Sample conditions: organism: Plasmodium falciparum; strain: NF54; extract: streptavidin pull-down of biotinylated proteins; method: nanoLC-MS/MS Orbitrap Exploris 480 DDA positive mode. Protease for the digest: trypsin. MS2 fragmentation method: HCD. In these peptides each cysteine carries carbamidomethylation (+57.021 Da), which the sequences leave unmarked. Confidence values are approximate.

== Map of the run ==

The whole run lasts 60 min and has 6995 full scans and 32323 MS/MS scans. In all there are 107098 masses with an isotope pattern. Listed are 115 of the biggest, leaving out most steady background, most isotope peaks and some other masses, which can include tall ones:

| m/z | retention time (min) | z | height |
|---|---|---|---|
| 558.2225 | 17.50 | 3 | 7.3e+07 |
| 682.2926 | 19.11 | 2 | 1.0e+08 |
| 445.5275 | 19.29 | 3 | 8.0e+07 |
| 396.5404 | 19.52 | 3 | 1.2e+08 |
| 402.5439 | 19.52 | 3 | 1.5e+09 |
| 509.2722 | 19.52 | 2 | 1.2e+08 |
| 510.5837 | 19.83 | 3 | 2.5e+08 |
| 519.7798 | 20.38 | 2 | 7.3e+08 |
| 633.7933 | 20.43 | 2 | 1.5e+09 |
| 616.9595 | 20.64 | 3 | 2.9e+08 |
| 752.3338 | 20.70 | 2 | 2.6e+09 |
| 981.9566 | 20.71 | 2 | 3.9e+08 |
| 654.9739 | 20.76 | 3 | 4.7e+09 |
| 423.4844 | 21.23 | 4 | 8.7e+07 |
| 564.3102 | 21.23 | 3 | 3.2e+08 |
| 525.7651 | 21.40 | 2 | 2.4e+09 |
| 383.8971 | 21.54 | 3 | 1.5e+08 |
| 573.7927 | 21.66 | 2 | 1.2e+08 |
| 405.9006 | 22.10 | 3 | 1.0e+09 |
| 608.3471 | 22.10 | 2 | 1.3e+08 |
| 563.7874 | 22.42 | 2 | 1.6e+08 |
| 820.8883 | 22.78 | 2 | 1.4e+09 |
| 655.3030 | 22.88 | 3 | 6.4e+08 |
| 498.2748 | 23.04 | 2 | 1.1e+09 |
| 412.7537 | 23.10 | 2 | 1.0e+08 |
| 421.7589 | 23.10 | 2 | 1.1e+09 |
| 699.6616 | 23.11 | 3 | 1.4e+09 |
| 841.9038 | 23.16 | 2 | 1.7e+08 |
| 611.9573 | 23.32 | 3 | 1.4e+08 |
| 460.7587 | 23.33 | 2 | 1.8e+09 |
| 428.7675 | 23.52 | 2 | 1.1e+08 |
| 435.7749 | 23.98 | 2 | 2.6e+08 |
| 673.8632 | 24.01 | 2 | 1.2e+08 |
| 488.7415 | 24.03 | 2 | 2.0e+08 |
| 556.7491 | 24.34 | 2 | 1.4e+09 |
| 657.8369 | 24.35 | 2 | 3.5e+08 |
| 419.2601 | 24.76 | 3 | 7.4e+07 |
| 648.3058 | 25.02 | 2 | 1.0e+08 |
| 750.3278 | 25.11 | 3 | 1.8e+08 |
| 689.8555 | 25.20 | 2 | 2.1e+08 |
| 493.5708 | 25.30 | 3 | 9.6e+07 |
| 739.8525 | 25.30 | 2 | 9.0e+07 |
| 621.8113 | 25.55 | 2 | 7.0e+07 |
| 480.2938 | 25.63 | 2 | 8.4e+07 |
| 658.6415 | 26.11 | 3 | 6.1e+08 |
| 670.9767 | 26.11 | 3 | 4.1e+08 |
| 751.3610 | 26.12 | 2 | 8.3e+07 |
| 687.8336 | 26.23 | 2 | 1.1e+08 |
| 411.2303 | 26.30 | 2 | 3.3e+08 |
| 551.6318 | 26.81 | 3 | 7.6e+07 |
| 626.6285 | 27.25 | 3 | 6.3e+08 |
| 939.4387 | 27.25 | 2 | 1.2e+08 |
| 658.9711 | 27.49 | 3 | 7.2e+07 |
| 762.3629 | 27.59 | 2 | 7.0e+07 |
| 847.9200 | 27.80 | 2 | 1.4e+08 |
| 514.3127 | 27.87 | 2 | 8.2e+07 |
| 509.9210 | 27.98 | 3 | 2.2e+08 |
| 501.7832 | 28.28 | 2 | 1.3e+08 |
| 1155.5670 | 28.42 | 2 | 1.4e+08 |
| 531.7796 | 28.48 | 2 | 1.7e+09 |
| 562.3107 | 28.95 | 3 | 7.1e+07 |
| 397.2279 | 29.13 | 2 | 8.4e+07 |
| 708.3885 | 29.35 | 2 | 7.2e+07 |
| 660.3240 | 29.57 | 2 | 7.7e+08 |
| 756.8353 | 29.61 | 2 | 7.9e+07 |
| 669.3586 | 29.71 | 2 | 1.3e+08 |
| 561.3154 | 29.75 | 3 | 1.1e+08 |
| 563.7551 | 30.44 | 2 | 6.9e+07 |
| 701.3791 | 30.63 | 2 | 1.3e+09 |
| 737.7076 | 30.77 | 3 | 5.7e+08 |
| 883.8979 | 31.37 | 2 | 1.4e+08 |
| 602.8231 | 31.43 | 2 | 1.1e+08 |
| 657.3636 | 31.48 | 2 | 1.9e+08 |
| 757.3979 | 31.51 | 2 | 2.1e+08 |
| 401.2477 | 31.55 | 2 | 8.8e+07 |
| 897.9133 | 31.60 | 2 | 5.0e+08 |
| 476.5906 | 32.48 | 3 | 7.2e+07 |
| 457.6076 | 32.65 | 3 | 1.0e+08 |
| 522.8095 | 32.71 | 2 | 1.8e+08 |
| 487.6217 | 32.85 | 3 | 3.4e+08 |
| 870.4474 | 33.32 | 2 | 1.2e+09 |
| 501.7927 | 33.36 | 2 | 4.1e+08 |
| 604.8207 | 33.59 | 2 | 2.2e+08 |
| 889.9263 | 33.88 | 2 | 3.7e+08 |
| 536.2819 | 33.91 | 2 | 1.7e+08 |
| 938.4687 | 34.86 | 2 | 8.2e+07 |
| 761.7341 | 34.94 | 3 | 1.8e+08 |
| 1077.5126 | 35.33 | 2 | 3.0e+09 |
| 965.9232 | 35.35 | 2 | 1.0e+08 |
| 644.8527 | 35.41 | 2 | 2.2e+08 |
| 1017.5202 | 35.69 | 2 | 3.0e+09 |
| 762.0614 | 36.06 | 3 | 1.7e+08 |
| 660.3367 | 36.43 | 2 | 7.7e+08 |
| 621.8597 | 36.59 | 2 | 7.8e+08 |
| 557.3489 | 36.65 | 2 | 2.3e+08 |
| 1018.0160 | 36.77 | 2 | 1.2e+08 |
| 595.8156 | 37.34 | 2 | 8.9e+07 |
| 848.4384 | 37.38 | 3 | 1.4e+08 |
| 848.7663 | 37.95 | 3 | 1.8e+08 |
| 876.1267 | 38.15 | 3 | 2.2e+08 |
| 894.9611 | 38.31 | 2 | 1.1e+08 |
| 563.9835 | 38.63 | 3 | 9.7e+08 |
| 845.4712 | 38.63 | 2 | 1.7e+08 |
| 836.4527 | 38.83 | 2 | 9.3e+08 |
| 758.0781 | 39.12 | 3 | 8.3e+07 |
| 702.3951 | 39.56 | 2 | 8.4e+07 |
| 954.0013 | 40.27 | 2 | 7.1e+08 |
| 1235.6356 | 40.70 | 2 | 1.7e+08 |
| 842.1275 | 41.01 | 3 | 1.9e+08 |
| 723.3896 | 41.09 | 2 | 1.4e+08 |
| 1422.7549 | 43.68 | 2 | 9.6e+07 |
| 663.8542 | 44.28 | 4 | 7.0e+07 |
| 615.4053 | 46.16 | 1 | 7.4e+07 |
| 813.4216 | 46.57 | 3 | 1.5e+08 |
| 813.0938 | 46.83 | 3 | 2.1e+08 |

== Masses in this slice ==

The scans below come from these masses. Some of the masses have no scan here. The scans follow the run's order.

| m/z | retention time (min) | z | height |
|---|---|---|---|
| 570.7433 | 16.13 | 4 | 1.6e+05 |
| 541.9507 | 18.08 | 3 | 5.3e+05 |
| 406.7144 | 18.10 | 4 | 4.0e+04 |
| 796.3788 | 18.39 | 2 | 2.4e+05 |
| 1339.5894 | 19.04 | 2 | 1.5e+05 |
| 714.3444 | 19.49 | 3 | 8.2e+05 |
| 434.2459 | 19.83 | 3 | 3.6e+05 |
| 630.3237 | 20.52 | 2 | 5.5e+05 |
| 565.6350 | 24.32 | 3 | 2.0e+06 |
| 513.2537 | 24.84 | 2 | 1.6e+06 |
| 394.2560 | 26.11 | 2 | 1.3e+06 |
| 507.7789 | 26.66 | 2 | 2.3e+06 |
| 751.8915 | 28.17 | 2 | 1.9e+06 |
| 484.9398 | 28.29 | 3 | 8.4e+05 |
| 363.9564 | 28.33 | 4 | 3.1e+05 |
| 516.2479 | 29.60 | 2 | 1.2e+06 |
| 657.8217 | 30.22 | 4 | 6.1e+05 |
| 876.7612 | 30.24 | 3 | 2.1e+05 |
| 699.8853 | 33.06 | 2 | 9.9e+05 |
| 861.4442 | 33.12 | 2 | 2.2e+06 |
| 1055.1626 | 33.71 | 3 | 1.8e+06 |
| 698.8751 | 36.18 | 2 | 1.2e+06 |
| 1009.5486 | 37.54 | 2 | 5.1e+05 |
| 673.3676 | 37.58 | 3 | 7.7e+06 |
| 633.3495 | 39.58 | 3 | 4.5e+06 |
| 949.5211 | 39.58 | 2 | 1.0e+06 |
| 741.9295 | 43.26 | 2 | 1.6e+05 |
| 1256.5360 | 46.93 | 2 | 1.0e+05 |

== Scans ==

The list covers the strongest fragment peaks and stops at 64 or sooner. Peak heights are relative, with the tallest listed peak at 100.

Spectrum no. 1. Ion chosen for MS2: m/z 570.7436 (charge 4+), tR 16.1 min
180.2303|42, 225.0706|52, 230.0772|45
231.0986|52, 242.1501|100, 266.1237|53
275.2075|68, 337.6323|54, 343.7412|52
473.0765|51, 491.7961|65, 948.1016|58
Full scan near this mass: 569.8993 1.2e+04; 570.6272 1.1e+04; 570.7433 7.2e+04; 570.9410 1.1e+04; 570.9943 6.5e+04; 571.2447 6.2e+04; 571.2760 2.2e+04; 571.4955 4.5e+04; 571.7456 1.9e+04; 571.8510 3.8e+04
Likeliest peptide: LQVSNDDNMDDDNNHYDKK (confidence 0.60); alternatively none of these (confidence 0.40)
Peaks accounted for: b2 242.15, y2 275.21

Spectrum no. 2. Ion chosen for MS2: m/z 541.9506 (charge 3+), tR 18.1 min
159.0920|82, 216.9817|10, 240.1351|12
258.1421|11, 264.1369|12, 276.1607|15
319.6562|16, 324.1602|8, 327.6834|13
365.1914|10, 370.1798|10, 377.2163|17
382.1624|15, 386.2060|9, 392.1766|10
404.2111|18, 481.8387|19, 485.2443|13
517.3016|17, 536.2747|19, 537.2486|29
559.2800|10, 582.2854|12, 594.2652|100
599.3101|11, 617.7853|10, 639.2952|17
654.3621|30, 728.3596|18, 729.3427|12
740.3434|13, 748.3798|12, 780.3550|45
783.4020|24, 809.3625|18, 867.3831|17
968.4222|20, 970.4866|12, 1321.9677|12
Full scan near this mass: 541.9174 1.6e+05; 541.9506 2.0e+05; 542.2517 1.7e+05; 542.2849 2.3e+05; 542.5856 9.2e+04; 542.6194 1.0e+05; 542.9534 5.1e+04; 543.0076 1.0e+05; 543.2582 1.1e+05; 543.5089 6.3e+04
Likeliest peptide: KLDNQEIEHIQEK (confidence 0.99)
Peaks accounted for: y2-H2O 258.14, y2 276.16, y5++ 327.68, y3-H2O 386.21, y3 404.21, y4 517.30, prec-NH3+++ 536.27, b5-NH3 582.29, b5 599.31, y5 654.36, b6 728.36, y12++ 748.38, y6 783.40, b8 970.49
Likely interfering peptide: QYVHQTSWGCTTR (3+), giving y3 377.22, y4 537.25, y5 594.27, y7 867.38, y8 968.42

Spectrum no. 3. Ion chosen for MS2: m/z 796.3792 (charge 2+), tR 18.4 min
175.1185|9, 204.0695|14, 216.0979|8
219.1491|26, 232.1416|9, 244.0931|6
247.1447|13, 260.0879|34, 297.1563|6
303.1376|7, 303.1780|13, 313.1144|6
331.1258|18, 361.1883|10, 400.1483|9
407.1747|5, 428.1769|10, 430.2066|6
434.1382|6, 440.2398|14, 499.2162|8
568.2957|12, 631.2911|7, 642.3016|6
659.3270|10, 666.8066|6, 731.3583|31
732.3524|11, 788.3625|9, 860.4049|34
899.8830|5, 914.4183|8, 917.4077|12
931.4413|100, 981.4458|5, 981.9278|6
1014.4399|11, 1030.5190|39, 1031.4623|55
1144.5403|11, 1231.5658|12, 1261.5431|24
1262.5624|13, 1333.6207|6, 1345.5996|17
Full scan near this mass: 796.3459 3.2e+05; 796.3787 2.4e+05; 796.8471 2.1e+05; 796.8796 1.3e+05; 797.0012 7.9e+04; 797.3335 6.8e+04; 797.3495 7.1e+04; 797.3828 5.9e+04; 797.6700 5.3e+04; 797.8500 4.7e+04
Likeliest peptide: FVNSINEEQNQNR (confidence 0.99)
Peaks accounted for: y1 175.12, a2 219.15, b2 247.14, b3 361.19, b4-H2O 430.21, y5-NH3 642.30, y5 659.33, y6 788.36, y7 917.41, y8-NH3 1014.44, y8 1031.46, y9 1144.54, y10 1231.57, y11 1345.60

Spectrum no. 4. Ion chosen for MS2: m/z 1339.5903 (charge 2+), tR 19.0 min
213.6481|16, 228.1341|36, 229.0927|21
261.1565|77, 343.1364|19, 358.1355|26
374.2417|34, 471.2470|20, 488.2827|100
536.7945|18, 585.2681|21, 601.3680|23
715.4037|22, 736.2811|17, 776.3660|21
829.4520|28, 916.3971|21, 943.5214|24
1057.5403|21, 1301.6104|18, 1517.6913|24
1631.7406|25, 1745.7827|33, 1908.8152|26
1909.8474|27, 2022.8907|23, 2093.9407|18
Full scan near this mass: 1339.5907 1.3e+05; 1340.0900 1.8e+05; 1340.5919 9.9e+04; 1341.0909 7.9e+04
Likeliest peptide: INNNEANYNNSEEDNNNNININK (confidence 0.99)
Peaks accounted for: b2 228.13, int NN 229.09, y2 261.16, int NNN 343.14, int NNE 358.14, y3 374.24, y4-NH3 471.25, y4 488.28, b5 585.27, y5 601.37, y6 715.40, y7 829.45, b8-NH3 916.40, y9 1057.54, y11 1301.61, y13 1517.69, y14 1631.74, y15 1745.78, y16 1908.82, y17 2022.89, y18 2093.94

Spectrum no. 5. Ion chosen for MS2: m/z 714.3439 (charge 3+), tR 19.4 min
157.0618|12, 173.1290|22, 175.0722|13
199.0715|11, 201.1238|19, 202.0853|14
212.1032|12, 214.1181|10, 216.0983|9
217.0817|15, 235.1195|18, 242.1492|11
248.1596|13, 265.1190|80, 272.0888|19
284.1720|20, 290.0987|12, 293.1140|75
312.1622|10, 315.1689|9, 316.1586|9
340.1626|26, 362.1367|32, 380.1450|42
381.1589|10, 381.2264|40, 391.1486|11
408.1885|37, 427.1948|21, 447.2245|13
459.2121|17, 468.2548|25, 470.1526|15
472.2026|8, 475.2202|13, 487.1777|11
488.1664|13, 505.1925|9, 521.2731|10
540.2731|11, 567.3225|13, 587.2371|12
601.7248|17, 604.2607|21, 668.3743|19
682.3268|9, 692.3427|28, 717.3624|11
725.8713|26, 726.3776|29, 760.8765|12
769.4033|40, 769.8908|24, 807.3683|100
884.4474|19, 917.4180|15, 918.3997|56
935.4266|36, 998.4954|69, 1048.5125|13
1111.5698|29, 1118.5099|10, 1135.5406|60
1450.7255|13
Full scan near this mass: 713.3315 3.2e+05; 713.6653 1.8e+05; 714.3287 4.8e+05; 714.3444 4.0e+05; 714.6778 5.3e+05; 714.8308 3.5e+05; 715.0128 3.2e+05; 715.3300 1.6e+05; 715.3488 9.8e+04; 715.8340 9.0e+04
Likeliest peptide: SSDTNVSPNQINDTTVSPHK (confidence 0.99)
Peaks accounted for: b2-H2O 157.06, b2 175.07, b3-H2O 272.09, y2 284.17, b3 290.10, int TNV 315.17, int PNQ 340.16, y3 381.23, b4 391.15, int SPNQ 427.19, y4 468.25, b5-H2O 487.18, b5-NH3 488.17, b5 505.19, y5 567.32, b6-NH3 587.24, b6 604.26, y6 668.37, y13-NH3++ 717.36, y13++ 725.87, y13++ M+1 726.38, y14-NH3++ 760.88, y8 884.45, y9 998.50, y10 1111.57, y13 1450.73
Likely interfering peptide: YESLQDGNICTK (2+), giving y2 248.16, b2 293.11, b3 380.15, y4 521.27, y6 692.34, y7 807.37, y8 935.43, y9 1048.51, y10 1135.54

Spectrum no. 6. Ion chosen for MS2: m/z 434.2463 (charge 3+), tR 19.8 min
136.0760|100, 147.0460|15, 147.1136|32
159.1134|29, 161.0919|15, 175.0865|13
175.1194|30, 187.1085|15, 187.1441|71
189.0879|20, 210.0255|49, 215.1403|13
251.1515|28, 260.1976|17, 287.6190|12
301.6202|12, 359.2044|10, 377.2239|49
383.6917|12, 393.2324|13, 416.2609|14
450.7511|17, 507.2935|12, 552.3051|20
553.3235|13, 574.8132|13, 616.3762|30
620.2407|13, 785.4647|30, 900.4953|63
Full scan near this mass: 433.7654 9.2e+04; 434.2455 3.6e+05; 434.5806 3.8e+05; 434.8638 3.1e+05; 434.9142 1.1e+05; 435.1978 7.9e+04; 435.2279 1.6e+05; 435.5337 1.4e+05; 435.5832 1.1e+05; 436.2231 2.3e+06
Likeliest peptide: VSTLDGTLRPNK (confidence 0.90)
Peaks accounted for: y1 147.11, a2 159.11, b2 187.11, y8++ 450.75, y9++ 507.29, y7 785.46, y8 900.50

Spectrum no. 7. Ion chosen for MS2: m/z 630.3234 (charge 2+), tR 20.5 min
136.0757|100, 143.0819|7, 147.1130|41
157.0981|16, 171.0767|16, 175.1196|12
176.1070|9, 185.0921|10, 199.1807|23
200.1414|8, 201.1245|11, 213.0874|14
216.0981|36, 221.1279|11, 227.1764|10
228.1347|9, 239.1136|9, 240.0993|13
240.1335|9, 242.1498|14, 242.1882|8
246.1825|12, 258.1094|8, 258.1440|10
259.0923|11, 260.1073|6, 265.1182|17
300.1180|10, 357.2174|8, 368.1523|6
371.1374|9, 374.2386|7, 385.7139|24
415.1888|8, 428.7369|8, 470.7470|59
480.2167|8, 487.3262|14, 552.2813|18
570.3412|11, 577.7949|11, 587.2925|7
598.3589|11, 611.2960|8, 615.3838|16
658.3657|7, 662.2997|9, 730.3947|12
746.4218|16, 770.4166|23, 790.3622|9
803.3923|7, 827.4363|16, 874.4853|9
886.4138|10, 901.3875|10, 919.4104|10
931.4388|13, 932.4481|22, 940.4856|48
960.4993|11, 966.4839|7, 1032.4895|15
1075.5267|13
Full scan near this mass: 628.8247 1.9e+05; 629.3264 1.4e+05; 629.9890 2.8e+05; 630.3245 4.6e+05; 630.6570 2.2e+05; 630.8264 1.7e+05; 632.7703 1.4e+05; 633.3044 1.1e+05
Likeliest peptide: EQQQMQIQVK (confidence 0.99)
Peaks accounted for: y1 147.11, b2-H2O 240.10, y2 246.18, b2 258.11, y3-NH3 357.22, y3 374.24, y4 487.33, y5-NH3 598.36, y5 615.38, y6 746.42, y7 874.49, b7 886.41

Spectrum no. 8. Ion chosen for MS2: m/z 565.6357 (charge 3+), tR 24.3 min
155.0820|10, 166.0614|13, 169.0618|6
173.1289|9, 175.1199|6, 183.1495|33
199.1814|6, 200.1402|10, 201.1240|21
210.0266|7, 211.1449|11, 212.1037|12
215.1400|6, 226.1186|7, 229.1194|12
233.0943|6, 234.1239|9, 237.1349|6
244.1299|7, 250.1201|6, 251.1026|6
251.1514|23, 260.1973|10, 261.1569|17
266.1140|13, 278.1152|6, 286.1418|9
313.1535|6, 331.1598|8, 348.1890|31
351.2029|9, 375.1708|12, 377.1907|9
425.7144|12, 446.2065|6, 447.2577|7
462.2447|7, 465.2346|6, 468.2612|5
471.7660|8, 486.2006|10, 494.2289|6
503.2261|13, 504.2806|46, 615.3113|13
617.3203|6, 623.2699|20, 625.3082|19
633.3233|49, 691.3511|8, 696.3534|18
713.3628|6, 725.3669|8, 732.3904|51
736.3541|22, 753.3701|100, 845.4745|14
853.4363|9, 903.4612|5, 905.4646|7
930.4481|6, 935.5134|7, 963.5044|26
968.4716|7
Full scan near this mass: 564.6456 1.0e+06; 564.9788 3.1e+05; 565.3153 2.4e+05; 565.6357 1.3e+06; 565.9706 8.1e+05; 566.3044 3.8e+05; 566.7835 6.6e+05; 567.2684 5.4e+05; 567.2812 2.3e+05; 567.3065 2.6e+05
Likeliest peptide: IHPNYAGPIVEGVSNK (confidence 0.99)
Peaks accounted for: int GP 155.08, int PI-CO 183.15, int VE-CO 201.12, int PI 211.14, int PN 212.10, int AGP 226.12, int VE 229.12, y2-NH3 244.13, int NY-CO 250.12, b2 251.15, y2 261.16, int NY 278.12, int VEG 286.14, b5++ 313.15, y3-NH3 331.16, y3 348.19, b7++ 377.19, b8++ 425.71, int PNYA 446.21, y4 447.26, b4 462.24, y9++ 471.77, int PNYAG 503.23, y5 504.28, y6-H2O 615.31, y12++ 617.32, b5 625.31, y6 633.32, b6 696.35, y7 732.39, b7-NH3 736.35, b7 753.37, y8 845.47, a9 935.51, b9 963.50

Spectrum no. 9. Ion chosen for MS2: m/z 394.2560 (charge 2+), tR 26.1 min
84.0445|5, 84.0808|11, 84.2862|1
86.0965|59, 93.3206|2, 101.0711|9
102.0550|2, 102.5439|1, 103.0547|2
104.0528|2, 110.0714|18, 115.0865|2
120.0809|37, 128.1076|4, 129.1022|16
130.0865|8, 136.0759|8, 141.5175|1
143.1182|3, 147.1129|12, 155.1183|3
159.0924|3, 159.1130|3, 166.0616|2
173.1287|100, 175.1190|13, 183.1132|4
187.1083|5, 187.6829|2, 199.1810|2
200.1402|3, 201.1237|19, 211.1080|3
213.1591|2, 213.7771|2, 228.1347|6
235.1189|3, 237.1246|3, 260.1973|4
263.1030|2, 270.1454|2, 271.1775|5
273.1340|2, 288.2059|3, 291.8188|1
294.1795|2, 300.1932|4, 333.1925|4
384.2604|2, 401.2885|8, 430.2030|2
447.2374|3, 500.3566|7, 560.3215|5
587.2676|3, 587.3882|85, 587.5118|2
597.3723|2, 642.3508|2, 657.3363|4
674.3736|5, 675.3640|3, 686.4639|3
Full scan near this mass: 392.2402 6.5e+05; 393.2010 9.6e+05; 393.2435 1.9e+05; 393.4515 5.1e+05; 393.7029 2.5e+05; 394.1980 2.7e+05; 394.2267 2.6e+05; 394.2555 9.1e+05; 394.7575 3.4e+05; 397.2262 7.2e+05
Likeliest peptide: TVSVLLR (confidence 0.99)
Peaks accounted for: L/I immonium 86.10, int VS-CO 159.11, a2 173.13, y1 175.12, b2-H2O 183.11, int VS 187.11, b2 201.12, int VL 213.16, b3-H2O 270.15, y2-NH3 271.18, y2 288.21, int SVL 300.19, y3-NH3 384.26, y3 401.29, y4 500.36, y5 587.39, y6 686.46

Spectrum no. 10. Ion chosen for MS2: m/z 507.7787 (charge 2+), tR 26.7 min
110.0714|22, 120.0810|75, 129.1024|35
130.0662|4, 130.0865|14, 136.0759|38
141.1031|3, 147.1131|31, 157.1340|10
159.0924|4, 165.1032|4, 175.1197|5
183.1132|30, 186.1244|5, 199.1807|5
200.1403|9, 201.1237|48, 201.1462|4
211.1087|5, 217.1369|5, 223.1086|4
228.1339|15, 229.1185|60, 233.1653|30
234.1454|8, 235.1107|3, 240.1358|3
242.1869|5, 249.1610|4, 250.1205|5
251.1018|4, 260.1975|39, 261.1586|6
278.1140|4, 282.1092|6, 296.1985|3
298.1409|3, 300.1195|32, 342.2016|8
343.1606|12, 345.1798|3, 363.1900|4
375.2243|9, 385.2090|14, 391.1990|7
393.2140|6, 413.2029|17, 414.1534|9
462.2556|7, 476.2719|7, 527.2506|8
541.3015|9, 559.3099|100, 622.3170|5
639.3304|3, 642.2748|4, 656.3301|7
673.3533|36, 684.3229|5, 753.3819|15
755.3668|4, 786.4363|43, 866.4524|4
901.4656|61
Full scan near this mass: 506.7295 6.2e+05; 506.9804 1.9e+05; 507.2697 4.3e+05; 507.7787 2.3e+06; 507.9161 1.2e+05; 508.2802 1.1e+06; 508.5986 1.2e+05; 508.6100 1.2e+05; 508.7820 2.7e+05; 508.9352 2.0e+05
Likeliest peptide: IDLNPSDIK (confidence 0.99)
Peaks accounted for: y1-H2O 129.10, y1-NH3 130.09, y1 147.11, int LN-CO 200.14, a2 201.12, b2-H2O 211.11, int LN 228.13, b2 229.12, y2-H2O 242.19, y2 260.20, int PSD-H2O 282.11, int PSD 300.12, b3 342.20, int DLN 343.16, y3 375.22, y7-NH3++ 385.21, int PSDI 413.20, y4 462.26, y5-H2O 541.30, y5 559.31, b6-H2O 622.32, y6-NH3 656.33, y6 673.35, y7 786.44, y8 901.47

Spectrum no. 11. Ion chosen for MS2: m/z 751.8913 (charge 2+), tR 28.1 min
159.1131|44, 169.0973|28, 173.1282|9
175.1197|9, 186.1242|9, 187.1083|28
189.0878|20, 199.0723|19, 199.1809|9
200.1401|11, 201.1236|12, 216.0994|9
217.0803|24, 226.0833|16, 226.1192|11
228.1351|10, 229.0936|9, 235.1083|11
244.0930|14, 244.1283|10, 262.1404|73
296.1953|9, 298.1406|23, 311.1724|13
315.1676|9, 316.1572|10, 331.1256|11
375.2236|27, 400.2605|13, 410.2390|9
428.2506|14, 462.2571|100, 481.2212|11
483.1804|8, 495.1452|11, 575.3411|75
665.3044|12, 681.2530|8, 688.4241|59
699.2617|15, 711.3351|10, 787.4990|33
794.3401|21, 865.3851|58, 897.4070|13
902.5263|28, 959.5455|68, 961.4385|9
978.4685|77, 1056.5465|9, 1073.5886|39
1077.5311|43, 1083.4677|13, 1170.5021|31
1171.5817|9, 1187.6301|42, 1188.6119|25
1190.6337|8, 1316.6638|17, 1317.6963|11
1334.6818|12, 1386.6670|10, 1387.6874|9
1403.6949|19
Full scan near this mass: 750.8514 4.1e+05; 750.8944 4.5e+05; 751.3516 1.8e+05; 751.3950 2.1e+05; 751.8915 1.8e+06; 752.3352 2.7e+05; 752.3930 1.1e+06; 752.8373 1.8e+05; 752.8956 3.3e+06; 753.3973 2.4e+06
Likeliest peptide: VSENNGDVILSIDK (confidence 0.99)
Peaks accounted for: a2 159.11, b2-H2O 169.10, int LS-CO 173.13, b2 187.11, int SE-CO 189.09, int SE-H2O 199.07, int LS 201.12, int EN-CO 216.10, int SE 217.08, int EN-H2O 226.08, int NN 229.09, int EN 244.09, y2-H2O 244.13, y2 262.14, b3-H2O 298.14, int SEN 331.13, y3 375.22, y4 462.26, y5 575.34, y6 688.42, b7-NH3 699.26, y7 787.50, y8 902.53, y9 959.55, y10-NH3 1056.55, y10 1073.59, y11 1187.63, y12 1316.66, y13-NH3 1386.67, y13 1403.69

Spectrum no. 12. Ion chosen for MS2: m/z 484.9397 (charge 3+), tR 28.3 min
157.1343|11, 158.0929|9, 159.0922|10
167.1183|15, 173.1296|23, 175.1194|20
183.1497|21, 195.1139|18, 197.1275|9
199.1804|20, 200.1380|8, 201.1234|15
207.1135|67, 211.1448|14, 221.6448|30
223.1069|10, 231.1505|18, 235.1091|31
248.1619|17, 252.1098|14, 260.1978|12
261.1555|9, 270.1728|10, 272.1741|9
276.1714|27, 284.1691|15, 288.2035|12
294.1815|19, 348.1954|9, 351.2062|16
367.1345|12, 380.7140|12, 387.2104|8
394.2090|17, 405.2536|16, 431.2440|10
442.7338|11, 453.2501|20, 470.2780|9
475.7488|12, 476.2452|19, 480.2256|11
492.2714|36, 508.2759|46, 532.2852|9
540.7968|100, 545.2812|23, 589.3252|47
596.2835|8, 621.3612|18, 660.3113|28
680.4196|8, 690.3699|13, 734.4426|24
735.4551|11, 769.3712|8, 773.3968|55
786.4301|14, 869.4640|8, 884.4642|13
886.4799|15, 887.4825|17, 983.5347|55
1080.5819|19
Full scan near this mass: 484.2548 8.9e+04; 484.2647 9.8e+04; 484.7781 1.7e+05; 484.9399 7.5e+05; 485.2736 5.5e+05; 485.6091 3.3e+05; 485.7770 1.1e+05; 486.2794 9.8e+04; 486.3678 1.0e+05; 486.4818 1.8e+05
Likeliest peptide: FKPPPILDNHFK (confidence 0.99)
Peaks accounted for: int PP-CO 167.12, int PI-CO 183.15, int PP 195.11, int PI 211.14, int NH 252.11, b2 276.17, b5++ 284.17, y2 294.18, int DNH 367.13, int PPPI 405.25, y3 431.24, b4-NH3 453.25, b4 470.28, int LDNH 480.23, y8++ 492.27, y9-NH3++ 532.29, y9++ 540.80, y4 545.28, y10++ 589.33, y5 660.31, b6 680.42, y6 773.40, y7 886.48, y7 M+1 887.48, y8 983.53, y9 1080.58

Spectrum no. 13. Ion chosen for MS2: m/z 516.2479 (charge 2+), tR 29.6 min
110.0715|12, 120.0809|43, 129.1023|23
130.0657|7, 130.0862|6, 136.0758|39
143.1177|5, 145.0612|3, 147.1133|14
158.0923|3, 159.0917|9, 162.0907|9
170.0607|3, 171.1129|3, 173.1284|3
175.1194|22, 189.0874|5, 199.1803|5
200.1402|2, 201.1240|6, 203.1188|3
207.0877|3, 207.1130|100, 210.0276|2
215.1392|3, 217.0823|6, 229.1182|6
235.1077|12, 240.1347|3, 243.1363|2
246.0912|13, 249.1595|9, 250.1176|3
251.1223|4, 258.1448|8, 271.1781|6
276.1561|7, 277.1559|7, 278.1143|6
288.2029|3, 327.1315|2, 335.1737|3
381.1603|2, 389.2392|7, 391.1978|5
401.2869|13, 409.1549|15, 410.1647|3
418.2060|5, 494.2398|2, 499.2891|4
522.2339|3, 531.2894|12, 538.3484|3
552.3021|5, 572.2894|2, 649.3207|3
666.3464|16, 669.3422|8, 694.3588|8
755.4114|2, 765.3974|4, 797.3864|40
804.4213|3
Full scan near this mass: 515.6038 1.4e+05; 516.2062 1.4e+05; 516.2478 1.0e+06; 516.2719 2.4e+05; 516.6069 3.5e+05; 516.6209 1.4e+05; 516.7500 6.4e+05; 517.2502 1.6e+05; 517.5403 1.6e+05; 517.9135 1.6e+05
Likeliest peptide: SFMNYLEK (confidence 0.99)
Peaks accounted for: F immonium 120.08, y1-H2O 129.10, y1-NH3 130.09, Y immonium 136.08, y1 147.11, a2 207.11, int LE-CO 215.14, b2 235.11, int LE 243.14, int MN 246.09, int YL-CO 249.16, int NY-CO 250.12, y2-H2O 258.14, y2 276.16, int YL 277.16, int NY 278.11, y3 389.24, int NYL 391.20, int MNY 409.15, y4 552.30, y5-NH3 649.32, y5 666.35, y6 797.39

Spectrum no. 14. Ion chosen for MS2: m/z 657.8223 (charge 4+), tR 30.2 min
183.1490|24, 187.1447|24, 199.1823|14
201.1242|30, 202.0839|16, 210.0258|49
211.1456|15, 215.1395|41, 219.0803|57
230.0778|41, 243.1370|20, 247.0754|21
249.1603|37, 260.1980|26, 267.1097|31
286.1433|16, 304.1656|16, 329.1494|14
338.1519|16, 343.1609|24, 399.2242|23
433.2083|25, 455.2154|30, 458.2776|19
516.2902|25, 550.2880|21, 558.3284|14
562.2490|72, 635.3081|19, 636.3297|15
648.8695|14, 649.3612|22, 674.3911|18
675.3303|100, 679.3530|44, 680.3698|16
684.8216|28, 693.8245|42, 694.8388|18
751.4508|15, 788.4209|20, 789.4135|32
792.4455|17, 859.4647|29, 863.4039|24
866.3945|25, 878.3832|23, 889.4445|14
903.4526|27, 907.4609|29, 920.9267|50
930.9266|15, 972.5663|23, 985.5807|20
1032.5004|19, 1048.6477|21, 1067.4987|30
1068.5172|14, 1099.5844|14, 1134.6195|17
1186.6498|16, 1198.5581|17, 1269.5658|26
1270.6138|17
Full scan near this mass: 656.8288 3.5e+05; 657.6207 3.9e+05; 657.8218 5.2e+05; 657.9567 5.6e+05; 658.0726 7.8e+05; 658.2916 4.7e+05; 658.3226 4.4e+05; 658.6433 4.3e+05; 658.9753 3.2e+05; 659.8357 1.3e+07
Likeliest peptide: KQEPTEAEKDETPLEDIIEEER (confidence 0.90)
Peaks accounted for: y2 304.17, y3 433.21, int PLED 455.22, y4 562.25, y5 675.33, b12-H2O++ 684.82, b12++ 693.82, y6 788.42, b15++ 863.40, y7 903.45, b16++ 920.93, y8 1032.50

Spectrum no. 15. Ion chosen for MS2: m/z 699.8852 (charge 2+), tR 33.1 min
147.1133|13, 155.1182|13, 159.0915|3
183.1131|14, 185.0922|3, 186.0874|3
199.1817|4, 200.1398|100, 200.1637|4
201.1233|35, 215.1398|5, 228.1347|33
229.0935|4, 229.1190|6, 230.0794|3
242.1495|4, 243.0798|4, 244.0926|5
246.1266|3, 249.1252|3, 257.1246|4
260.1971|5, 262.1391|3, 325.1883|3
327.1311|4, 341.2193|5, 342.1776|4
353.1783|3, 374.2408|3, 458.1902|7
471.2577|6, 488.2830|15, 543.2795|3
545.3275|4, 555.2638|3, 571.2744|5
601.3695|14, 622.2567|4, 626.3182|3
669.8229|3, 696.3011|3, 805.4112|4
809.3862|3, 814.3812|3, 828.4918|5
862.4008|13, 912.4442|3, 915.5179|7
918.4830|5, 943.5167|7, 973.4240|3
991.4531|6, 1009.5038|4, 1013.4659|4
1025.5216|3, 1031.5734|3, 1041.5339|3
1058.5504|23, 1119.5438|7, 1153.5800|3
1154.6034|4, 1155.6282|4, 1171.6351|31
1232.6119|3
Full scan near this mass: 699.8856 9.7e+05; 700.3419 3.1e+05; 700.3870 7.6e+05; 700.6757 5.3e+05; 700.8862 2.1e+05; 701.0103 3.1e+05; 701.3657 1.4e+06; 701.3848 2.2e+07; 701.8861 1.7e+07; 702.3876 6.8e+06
Likeliest peptide: NIIDDNIINNIK (confidence 0.99)
Peaks accounted for: y1 147.11, a2 200.14, int ID-CO 201.12, b2 228.13, int NN 229.09, int ID 229.12, int DN 230.08, y2 260.20, b3 341.22, int INN 342.18, y3 374.24, int IDDN 458.19, y4-NH3 471.26, y4 488.28, a5 543.28, b5 571.27, y5 601.37, y7 828.49, y8 943.52, b9 1025.52, y9 1058.55, y10-NH3 1154.60, y10 1171.64

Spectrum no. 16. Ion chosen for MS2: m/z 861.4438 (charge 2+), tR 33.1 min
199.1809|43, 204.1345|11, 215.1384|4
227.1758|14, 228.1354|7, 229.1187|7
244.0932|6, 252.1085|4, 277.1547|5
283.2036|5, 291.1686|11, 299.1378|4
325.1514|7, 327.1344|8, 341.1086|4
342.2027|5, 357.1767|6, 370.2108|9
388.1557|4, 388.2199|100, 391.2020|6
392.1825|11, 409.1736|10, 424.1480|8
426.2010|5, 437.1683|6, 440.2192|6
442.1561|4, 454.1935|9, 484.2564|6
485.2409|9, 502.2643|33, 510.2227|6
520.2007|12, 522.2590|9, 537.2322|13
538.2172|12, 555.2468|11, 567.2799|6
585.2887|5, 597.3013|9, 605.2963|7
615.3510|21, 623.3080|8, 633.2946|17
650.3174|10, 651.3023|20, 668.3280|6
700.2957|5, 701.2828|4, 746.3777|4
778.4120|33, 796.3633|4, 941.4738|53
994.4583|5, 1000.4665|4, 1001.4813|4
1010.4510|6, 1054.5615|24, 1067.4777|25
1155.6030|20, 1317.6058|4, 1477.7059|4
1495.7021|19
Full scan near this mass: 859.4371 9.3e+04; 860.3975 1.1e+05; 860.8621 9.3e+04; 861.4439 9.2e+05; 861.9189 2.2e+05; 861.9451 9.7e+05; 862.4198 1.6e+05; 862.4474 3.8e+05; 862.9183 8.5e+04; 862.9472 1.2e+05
Likeliest peptide: LLDNE[Dehydrated]TLYYLNPSGK (confidence 0.75); alternatively LLD[Dehydrated]NETLYYLNPSGK (confidence 0.10); alternatively LLDNET[Dehydrated]LYYLNPSGK (confidence 0.05)
Fragments explained for the first candidate: a2 199.18, y2 204.13, int TL 215.14, b2 227.18, int LN 228.14, int LD 229.12, int LY 277.15, y3 291.17, int NPS 299.14, int YY 327.13, int DNE[Dehydrated] 341.11, b3 342.20, y4-H2O 370.21, y4 388.22, int LYY 440.22, int DNE[Dehydrated]T 442.16, int LDNE[Dehydrated] 454.19, y5-H2O 484.26, y5-NH3 485.24, y5 502.26, b5 567.28, y6 615.35, b6-H2O 650.32, b6-NH3 651.30, b6 668.33, y7 778.41, y8 941.47, y9 1054.56, y10 1155.60, y13-H2O 1477.71, y13 1495.70

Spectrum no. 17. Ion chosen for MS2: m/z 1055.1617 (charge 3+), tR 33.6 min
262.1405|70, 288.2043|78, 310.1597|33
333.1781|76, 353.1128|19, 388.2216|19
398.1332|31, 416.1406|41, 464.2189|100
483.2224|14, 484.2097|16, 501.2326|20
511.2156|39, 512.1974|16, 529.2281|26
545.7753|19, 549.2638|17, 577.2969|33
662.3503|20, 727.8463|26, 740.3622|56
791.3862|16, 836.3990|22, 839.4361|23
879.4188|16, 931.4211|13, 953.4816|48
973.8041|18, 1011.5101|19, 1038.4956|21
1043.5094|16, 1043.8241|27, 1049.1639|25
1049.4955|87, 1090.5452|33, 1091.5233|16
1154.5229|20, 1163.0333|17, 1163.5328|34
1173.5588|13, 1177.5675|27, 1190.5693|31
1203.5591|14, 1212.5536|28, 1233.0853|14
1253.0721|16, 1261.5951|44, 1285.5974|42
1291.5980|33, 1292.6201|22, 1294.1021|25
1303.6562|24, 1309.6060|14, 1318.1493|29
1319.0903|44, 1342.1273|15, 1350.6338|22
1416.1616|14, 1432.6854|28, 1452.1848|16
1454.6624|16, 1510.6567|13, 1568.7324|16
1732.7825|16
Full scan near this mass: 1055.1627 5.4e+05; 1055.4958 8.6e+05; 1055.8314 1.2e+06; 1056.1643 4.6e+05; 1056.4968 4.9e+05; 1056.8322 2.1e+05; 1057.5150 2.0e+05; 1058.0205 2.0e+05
Likeliest peptide: EDGNILGHK[Biotin]LEYNYNSHNVYIMADK (confidence 0.90)
Peaks accounted for: y2 262.14, y3 333.18, b4-H2O 398.13, b4 416.14, y4 464.22, a5 501.23, b5-H2O 511.22, b5-NH3 512.20, b5 529.23, y9++ 545.78, int GHK[Biotin] 549.26, y5 577.30, int LGHK[Biotin] 662.35, y12++ 727.85, y6 740.36, b8 836.40, y7 839.44, y8 953.48, y23+++ 973.80, prec-H2O+++ 1049.16, prec-NH3+++ 1049.50, y9 1090.55, b18-NH3++ 1154.52, b18++ 1163.03, b18++ M+1 1163.53, b9-NH3 1173.56, y10 1177.57, b9 1190.57, b19-H2O++ 1203.56, b19++ 1212.55, y18++ 1233.09, y19-NH3++ 1253.07, y19++ 1261.60, b20-NH3++ 1285.60, y11 1291.60, b20++ 1294.10, b10 1303.66, y20-NH3++ 1309.61, y20++ 1318.15, b21-NH3++ 1342.13, b21++ 1350.63, b22++ 1416.16, b11 1432.69, y12 1454.66, y13 1568.73

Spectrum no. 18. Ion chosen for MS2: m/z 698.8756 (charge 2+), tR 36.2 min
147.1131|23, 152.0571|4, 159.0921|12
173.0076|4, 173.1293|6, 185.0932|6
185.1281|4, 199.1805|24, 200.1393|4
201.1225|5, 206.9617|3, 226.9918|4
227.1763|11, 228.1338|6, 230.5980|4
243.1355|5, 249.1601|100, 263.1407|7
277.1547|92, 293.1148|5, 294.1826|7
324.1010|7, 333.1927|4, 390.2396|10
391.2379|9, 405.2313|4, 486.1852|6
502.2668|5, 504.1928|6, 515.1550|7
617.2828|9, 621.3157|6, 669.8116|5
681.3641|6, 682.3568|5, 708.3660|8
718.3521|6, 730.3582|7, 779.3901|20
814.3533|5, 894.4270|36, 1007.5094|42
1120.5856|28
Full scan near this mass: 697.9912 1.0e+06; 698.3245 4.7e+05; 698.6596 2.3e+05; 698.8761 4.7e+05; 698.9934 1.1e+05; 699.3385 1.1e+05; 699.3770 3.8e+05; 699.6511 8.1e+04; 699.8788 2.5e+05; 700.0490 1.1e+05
Likeliest peptide: YLILDASTELMK (confidence 0.99)
Peaks accounted for: y1 147.11, int LI-CO 199.18, int LI 227.18, int EL 243.14, a2 249.16, b2 277.15, b3 390.24, y3 391.24, y4-H2O 502.27, y6 708.37, y7 779.39, y8 894.43, y9 1007.51, y10 1120.59

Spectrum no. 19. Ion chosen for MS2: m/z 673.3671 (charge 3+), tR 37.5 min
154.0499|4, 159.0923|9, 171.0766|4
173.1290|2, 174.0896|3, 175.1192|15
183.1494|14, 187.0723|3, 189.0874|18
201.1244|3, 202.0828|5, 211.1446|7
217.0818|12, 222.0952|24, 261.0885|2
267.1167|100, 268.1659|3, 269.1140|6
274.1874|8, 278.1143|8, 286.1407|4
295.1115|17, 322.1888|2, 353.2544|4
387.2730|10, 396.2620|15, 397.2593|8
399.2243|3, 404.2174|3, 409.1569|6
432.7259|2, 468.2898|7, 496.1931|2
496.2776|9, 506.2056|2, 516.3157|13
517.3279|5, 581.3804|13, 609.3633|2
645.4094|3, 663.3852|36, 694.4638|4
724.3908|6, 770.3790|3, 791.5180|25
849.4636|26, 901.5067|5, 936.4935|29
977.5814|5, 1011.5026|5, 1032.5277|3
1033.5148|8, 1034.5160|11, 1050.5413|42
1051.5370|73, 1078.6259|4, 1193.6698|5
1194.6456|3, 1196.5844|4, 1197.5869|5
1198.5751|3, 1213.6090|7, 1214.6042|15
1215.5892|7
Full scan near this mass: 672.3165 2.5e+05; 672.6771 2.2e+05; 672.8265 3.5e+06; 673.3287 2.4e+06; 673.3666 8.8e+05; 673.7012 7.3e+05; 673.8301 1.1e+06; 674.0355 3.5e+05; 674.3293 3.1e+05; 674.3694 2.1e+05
Likeliest peptide: SEPLGLDLDTGEPIIAHLK (confidence 0.99)
Peaks accounted for: a2 189.09, b2 217.08, int PLG 268.17, a3 286.14, int IAH 322.19, y7++ 396.26, y3 397.26, int LGLD 399.22, y4 468.29, int PLGLD 496.28, y5 581.38, int PLGLDL 609.36, int PIIAHL 645.41, y6 694.46, y7 791.52, y17++ 901.51, b18++ 936.49, y9 977.58, y10 1078.63, y11 1193.67

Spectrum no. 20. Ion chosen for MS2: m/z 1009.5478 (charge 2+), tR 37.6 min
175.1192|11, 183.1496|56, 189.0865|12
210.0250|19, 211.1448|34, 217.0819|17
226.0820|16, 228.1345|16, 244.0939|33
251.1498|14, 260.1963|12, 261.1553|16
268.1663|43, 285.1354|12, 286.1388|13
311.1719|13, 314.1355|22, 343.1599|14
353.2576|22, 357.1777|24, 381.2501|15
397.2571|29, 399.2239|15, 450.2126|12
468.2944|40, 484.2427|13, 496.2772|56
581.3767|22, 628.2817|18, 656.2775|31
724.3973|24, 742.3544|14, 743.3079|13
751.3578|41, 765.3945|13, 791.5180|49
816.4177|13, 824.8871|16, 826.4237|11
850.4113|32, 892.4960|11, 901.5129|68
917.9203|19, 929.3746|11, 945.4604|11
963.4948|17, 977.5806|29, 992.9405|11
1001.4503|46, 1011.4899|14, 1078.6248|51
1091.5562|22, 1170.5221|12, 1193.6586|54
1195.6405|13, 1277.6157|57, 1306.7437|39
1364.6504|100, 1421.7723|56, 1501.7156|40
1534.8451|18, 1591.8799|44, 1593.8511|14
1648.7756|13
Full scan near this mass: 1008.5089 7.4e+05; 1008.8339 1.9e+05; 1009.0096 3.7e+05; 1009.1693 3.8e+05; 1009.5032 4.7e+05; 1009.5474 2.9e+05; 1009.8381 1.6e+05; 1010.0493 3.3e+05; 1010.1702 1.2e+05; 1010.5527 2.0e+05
The same neutral mass as scan 19, in a different charge state and at about the same time. The peaks in common include that scan's y3, y4, y5, y7, y9, y10, y11 and y17++.
Likeliest peptide: SEPLGLDLDTGEPIIAHLK (confidence 0.99)
Peaks accounted for: a2 189.09, b2 217.08, y2 260.20, int PLG 268.17, a3 286.14, b3 314.14, int PLGL 381.25, y3 397.26, int LGLD 399.22, y4 468.29, b5 484.24, int PLGLD 496.28, y5 581.38, y7 791.52, y17-H2O++ 892.50, y17++ 901.51, y9 977.58, y10 1078.62, y11 1193.66, y12 1306.74, y13 1421.77, y14 1534.85, y15 1591.88

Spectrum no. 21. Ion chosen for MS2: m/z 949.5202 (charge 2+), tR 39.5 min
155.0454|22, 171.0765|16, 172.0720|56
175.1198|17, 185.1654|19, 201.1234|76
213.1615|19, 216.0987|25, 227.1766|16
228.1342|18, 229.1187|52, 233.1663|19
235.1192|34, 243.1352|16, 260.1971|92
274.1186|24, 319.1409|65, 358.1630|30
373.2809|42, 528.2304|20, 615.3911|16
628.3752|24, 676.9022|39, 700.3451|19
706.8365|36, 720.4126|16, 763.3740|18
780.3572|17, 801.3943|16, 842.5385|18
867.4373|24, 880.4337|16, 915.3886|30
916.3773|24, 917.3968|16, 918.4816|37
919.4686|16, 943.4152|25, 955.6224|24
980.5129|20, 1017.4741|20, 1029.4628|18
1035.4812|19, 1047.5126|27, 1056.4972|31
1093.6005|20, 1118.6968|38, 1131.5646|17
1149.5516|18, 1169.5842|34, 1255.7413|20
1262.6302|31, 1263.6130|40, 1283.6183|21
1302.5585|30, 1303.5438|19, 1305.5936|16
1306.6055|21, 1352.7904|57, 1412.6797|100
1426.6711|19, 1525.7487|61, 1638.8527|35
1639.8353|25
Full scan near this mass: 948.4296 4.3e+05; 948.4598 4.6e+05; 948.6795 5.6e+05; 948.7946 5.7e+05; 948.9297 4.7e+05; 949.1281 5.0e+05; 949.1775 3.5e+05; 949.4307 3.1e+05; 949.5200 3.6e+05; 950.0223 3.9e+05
Likeliest peptide: DLETSPHYLLNEILIK (confidence 0.99)
Peaks accounted for: a2 201.12, int LL 227.18, int LN 228.13, b2 229.12, int PH 235.12, int LE 243.14, y2 260.20, b3 358.16, y3 373.28, b5-H2O 528.23, y10++ 628.38, y11++ 676.90, b12++ 706.84, y12++ 720.41, b13++ 763.37, b7 780.36, y7 842.54, b8 943.42, y8 955.62, b9 1056.50, y9 1118.70, b10 1169.58, y10 1255.74, b11 1283.62, y11 1352.79, b12 1412.68, b13 1525.75, b14 1638.85
Likely interfering peptide: SQYAHLTFSLNYLEEEGDMQNIIK (3+), giving b2 216.10, b6 700.35, b7 801.39, y9 1047.51, y11 1305.59

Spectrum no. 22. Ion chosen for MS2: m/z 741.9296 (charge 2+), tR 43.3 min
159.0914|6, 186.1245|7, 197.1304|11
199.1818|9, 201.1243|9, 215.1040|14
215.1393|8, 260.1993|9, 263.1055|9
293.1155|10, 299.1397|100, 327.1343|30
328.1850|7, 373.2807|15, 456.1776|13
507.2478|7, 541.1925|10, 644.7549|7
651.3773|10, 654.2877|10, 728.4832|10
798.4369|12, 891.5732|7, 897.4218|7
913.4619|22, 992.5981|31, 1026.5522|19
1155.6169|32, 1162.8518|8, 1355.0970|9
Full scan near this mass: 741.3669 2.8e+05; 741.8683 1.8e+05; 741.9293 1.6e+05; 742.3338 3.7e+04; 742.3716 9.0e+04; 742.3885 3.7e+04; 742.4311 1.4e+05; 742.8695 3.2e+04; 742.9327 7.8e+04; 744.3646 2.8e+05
Likeliest peptide: VDIYTYELLILK (confidence 0.99)
Peaks accounted for: b2 215.10, y2 260.20, b3 328.19, y3 373.28, y6 728.48, y8 992.60
Likely interfering peptide: YYEIDFYDLLK (2+), giving b2 327.13, b3 456.18, y6 798.44, y7 913.46, y8 1026.55

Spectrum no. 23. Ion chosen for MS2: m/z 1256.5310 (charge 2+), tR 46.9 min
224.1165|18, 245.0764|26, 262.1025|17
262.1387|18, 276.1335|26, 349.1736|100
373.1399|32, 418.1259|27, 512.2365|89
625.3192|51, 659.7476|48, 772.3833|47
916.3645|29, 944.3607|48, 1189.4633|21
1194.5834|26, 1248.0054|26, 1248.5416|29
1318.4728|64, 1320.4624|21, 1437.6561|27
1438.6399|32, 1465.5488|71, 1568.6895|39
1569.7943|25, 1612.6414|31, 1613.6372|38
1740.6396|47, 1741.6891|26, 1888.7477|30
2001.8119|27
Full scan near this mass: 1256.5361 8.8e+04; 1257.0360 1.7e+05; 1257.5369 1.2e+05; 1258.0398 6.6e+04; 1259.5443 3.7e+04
Likeliest peptide: [Acetyl]-MEDQFNHMNEFFQFLYSDK (confidence 0.99)
Peaks accounted for: int ED 245.08, y2 262.14, int QF 276.13, y3 349.17, b3 418.13, y4 512.24, y5 625.32, b10++ 659.75, y6 772.38, a7 916.36, b7 944.36, b9 1189.46, y9 1194.58, prec-NH3++ 1248.01, b10 1318.47, y11 1437.66, b11 1465.55, y12 1568.69, b12 1612.64, b12 M+1 1613.64

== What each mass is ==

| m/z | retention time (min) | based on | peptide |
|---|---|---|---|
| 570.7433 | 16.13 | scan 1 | LQVSNDDNMDDDNNHYDKK (uncertain) |
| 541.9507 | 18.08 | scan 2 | KLDNQEIEHIQEK |
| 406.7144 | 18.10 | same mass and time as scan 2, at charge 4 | KLDNQEIEHIQEK |
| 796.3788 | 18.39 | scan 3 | FVNSINEEQNQNR |
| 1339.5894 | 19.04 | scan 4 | INNNEANYNNSEEDNNNNININK |
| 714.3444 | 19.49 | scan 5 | SSDTNVSPNQINDTTVSPHK |
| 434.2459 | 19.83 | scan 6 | VSTLDGTLRPNK |
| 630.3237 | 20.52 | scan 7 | EQQQMQIQVK |
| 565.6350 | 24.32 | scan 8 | IHPNYAGPIVEGVSNK |
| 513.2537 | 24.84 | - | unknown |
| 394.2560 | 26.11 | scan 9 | TVSVLLR |
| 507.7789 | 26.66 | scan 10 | IDLNPSDIK |
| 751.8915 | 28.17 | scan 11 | VSENNGDVILSIDK |
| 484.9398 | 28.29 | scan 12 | FKPPPILDNHFK |
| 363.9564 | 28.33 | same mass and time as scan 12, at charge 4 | FKPPPILDNHFK |
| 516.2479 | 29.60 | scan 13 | SFMNYLEK |
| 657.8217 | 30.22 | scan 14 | KQEPTEAEKDETPLEDIIEEER |
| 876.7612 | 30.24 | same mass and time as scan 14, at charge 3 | KQEPTEAEKDETPLEDIIEEER |
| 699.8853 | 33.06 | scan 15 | NIIDDNIINNIK |
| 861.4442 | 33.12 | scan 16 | LLDNE[Dehydrated]TLYYLNPSGK (site uncertain) |
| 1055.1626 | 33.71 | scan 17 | EDGNILGHK[Biotin]LEYNYNSHNVYIMADK |
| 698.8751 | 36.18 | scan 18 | YLILDASTELMK |
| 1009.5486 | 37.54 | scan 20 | SEPLGLDLDTGEPIIAHLK |
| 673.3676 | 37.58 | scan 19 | SEPLGLDLDTGEPIIAHLK |
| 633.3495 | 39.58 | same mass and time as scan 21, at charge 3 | DLETSPHYLLNEILIK |
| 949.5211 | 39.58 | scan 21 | DLETSPHYLLNEILIK |
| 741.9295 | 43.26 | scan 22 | VDIYTYELLILK |
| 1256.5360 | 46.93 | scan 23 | [Acetyl]-MEDQFNHMNEFFQFLYSDK |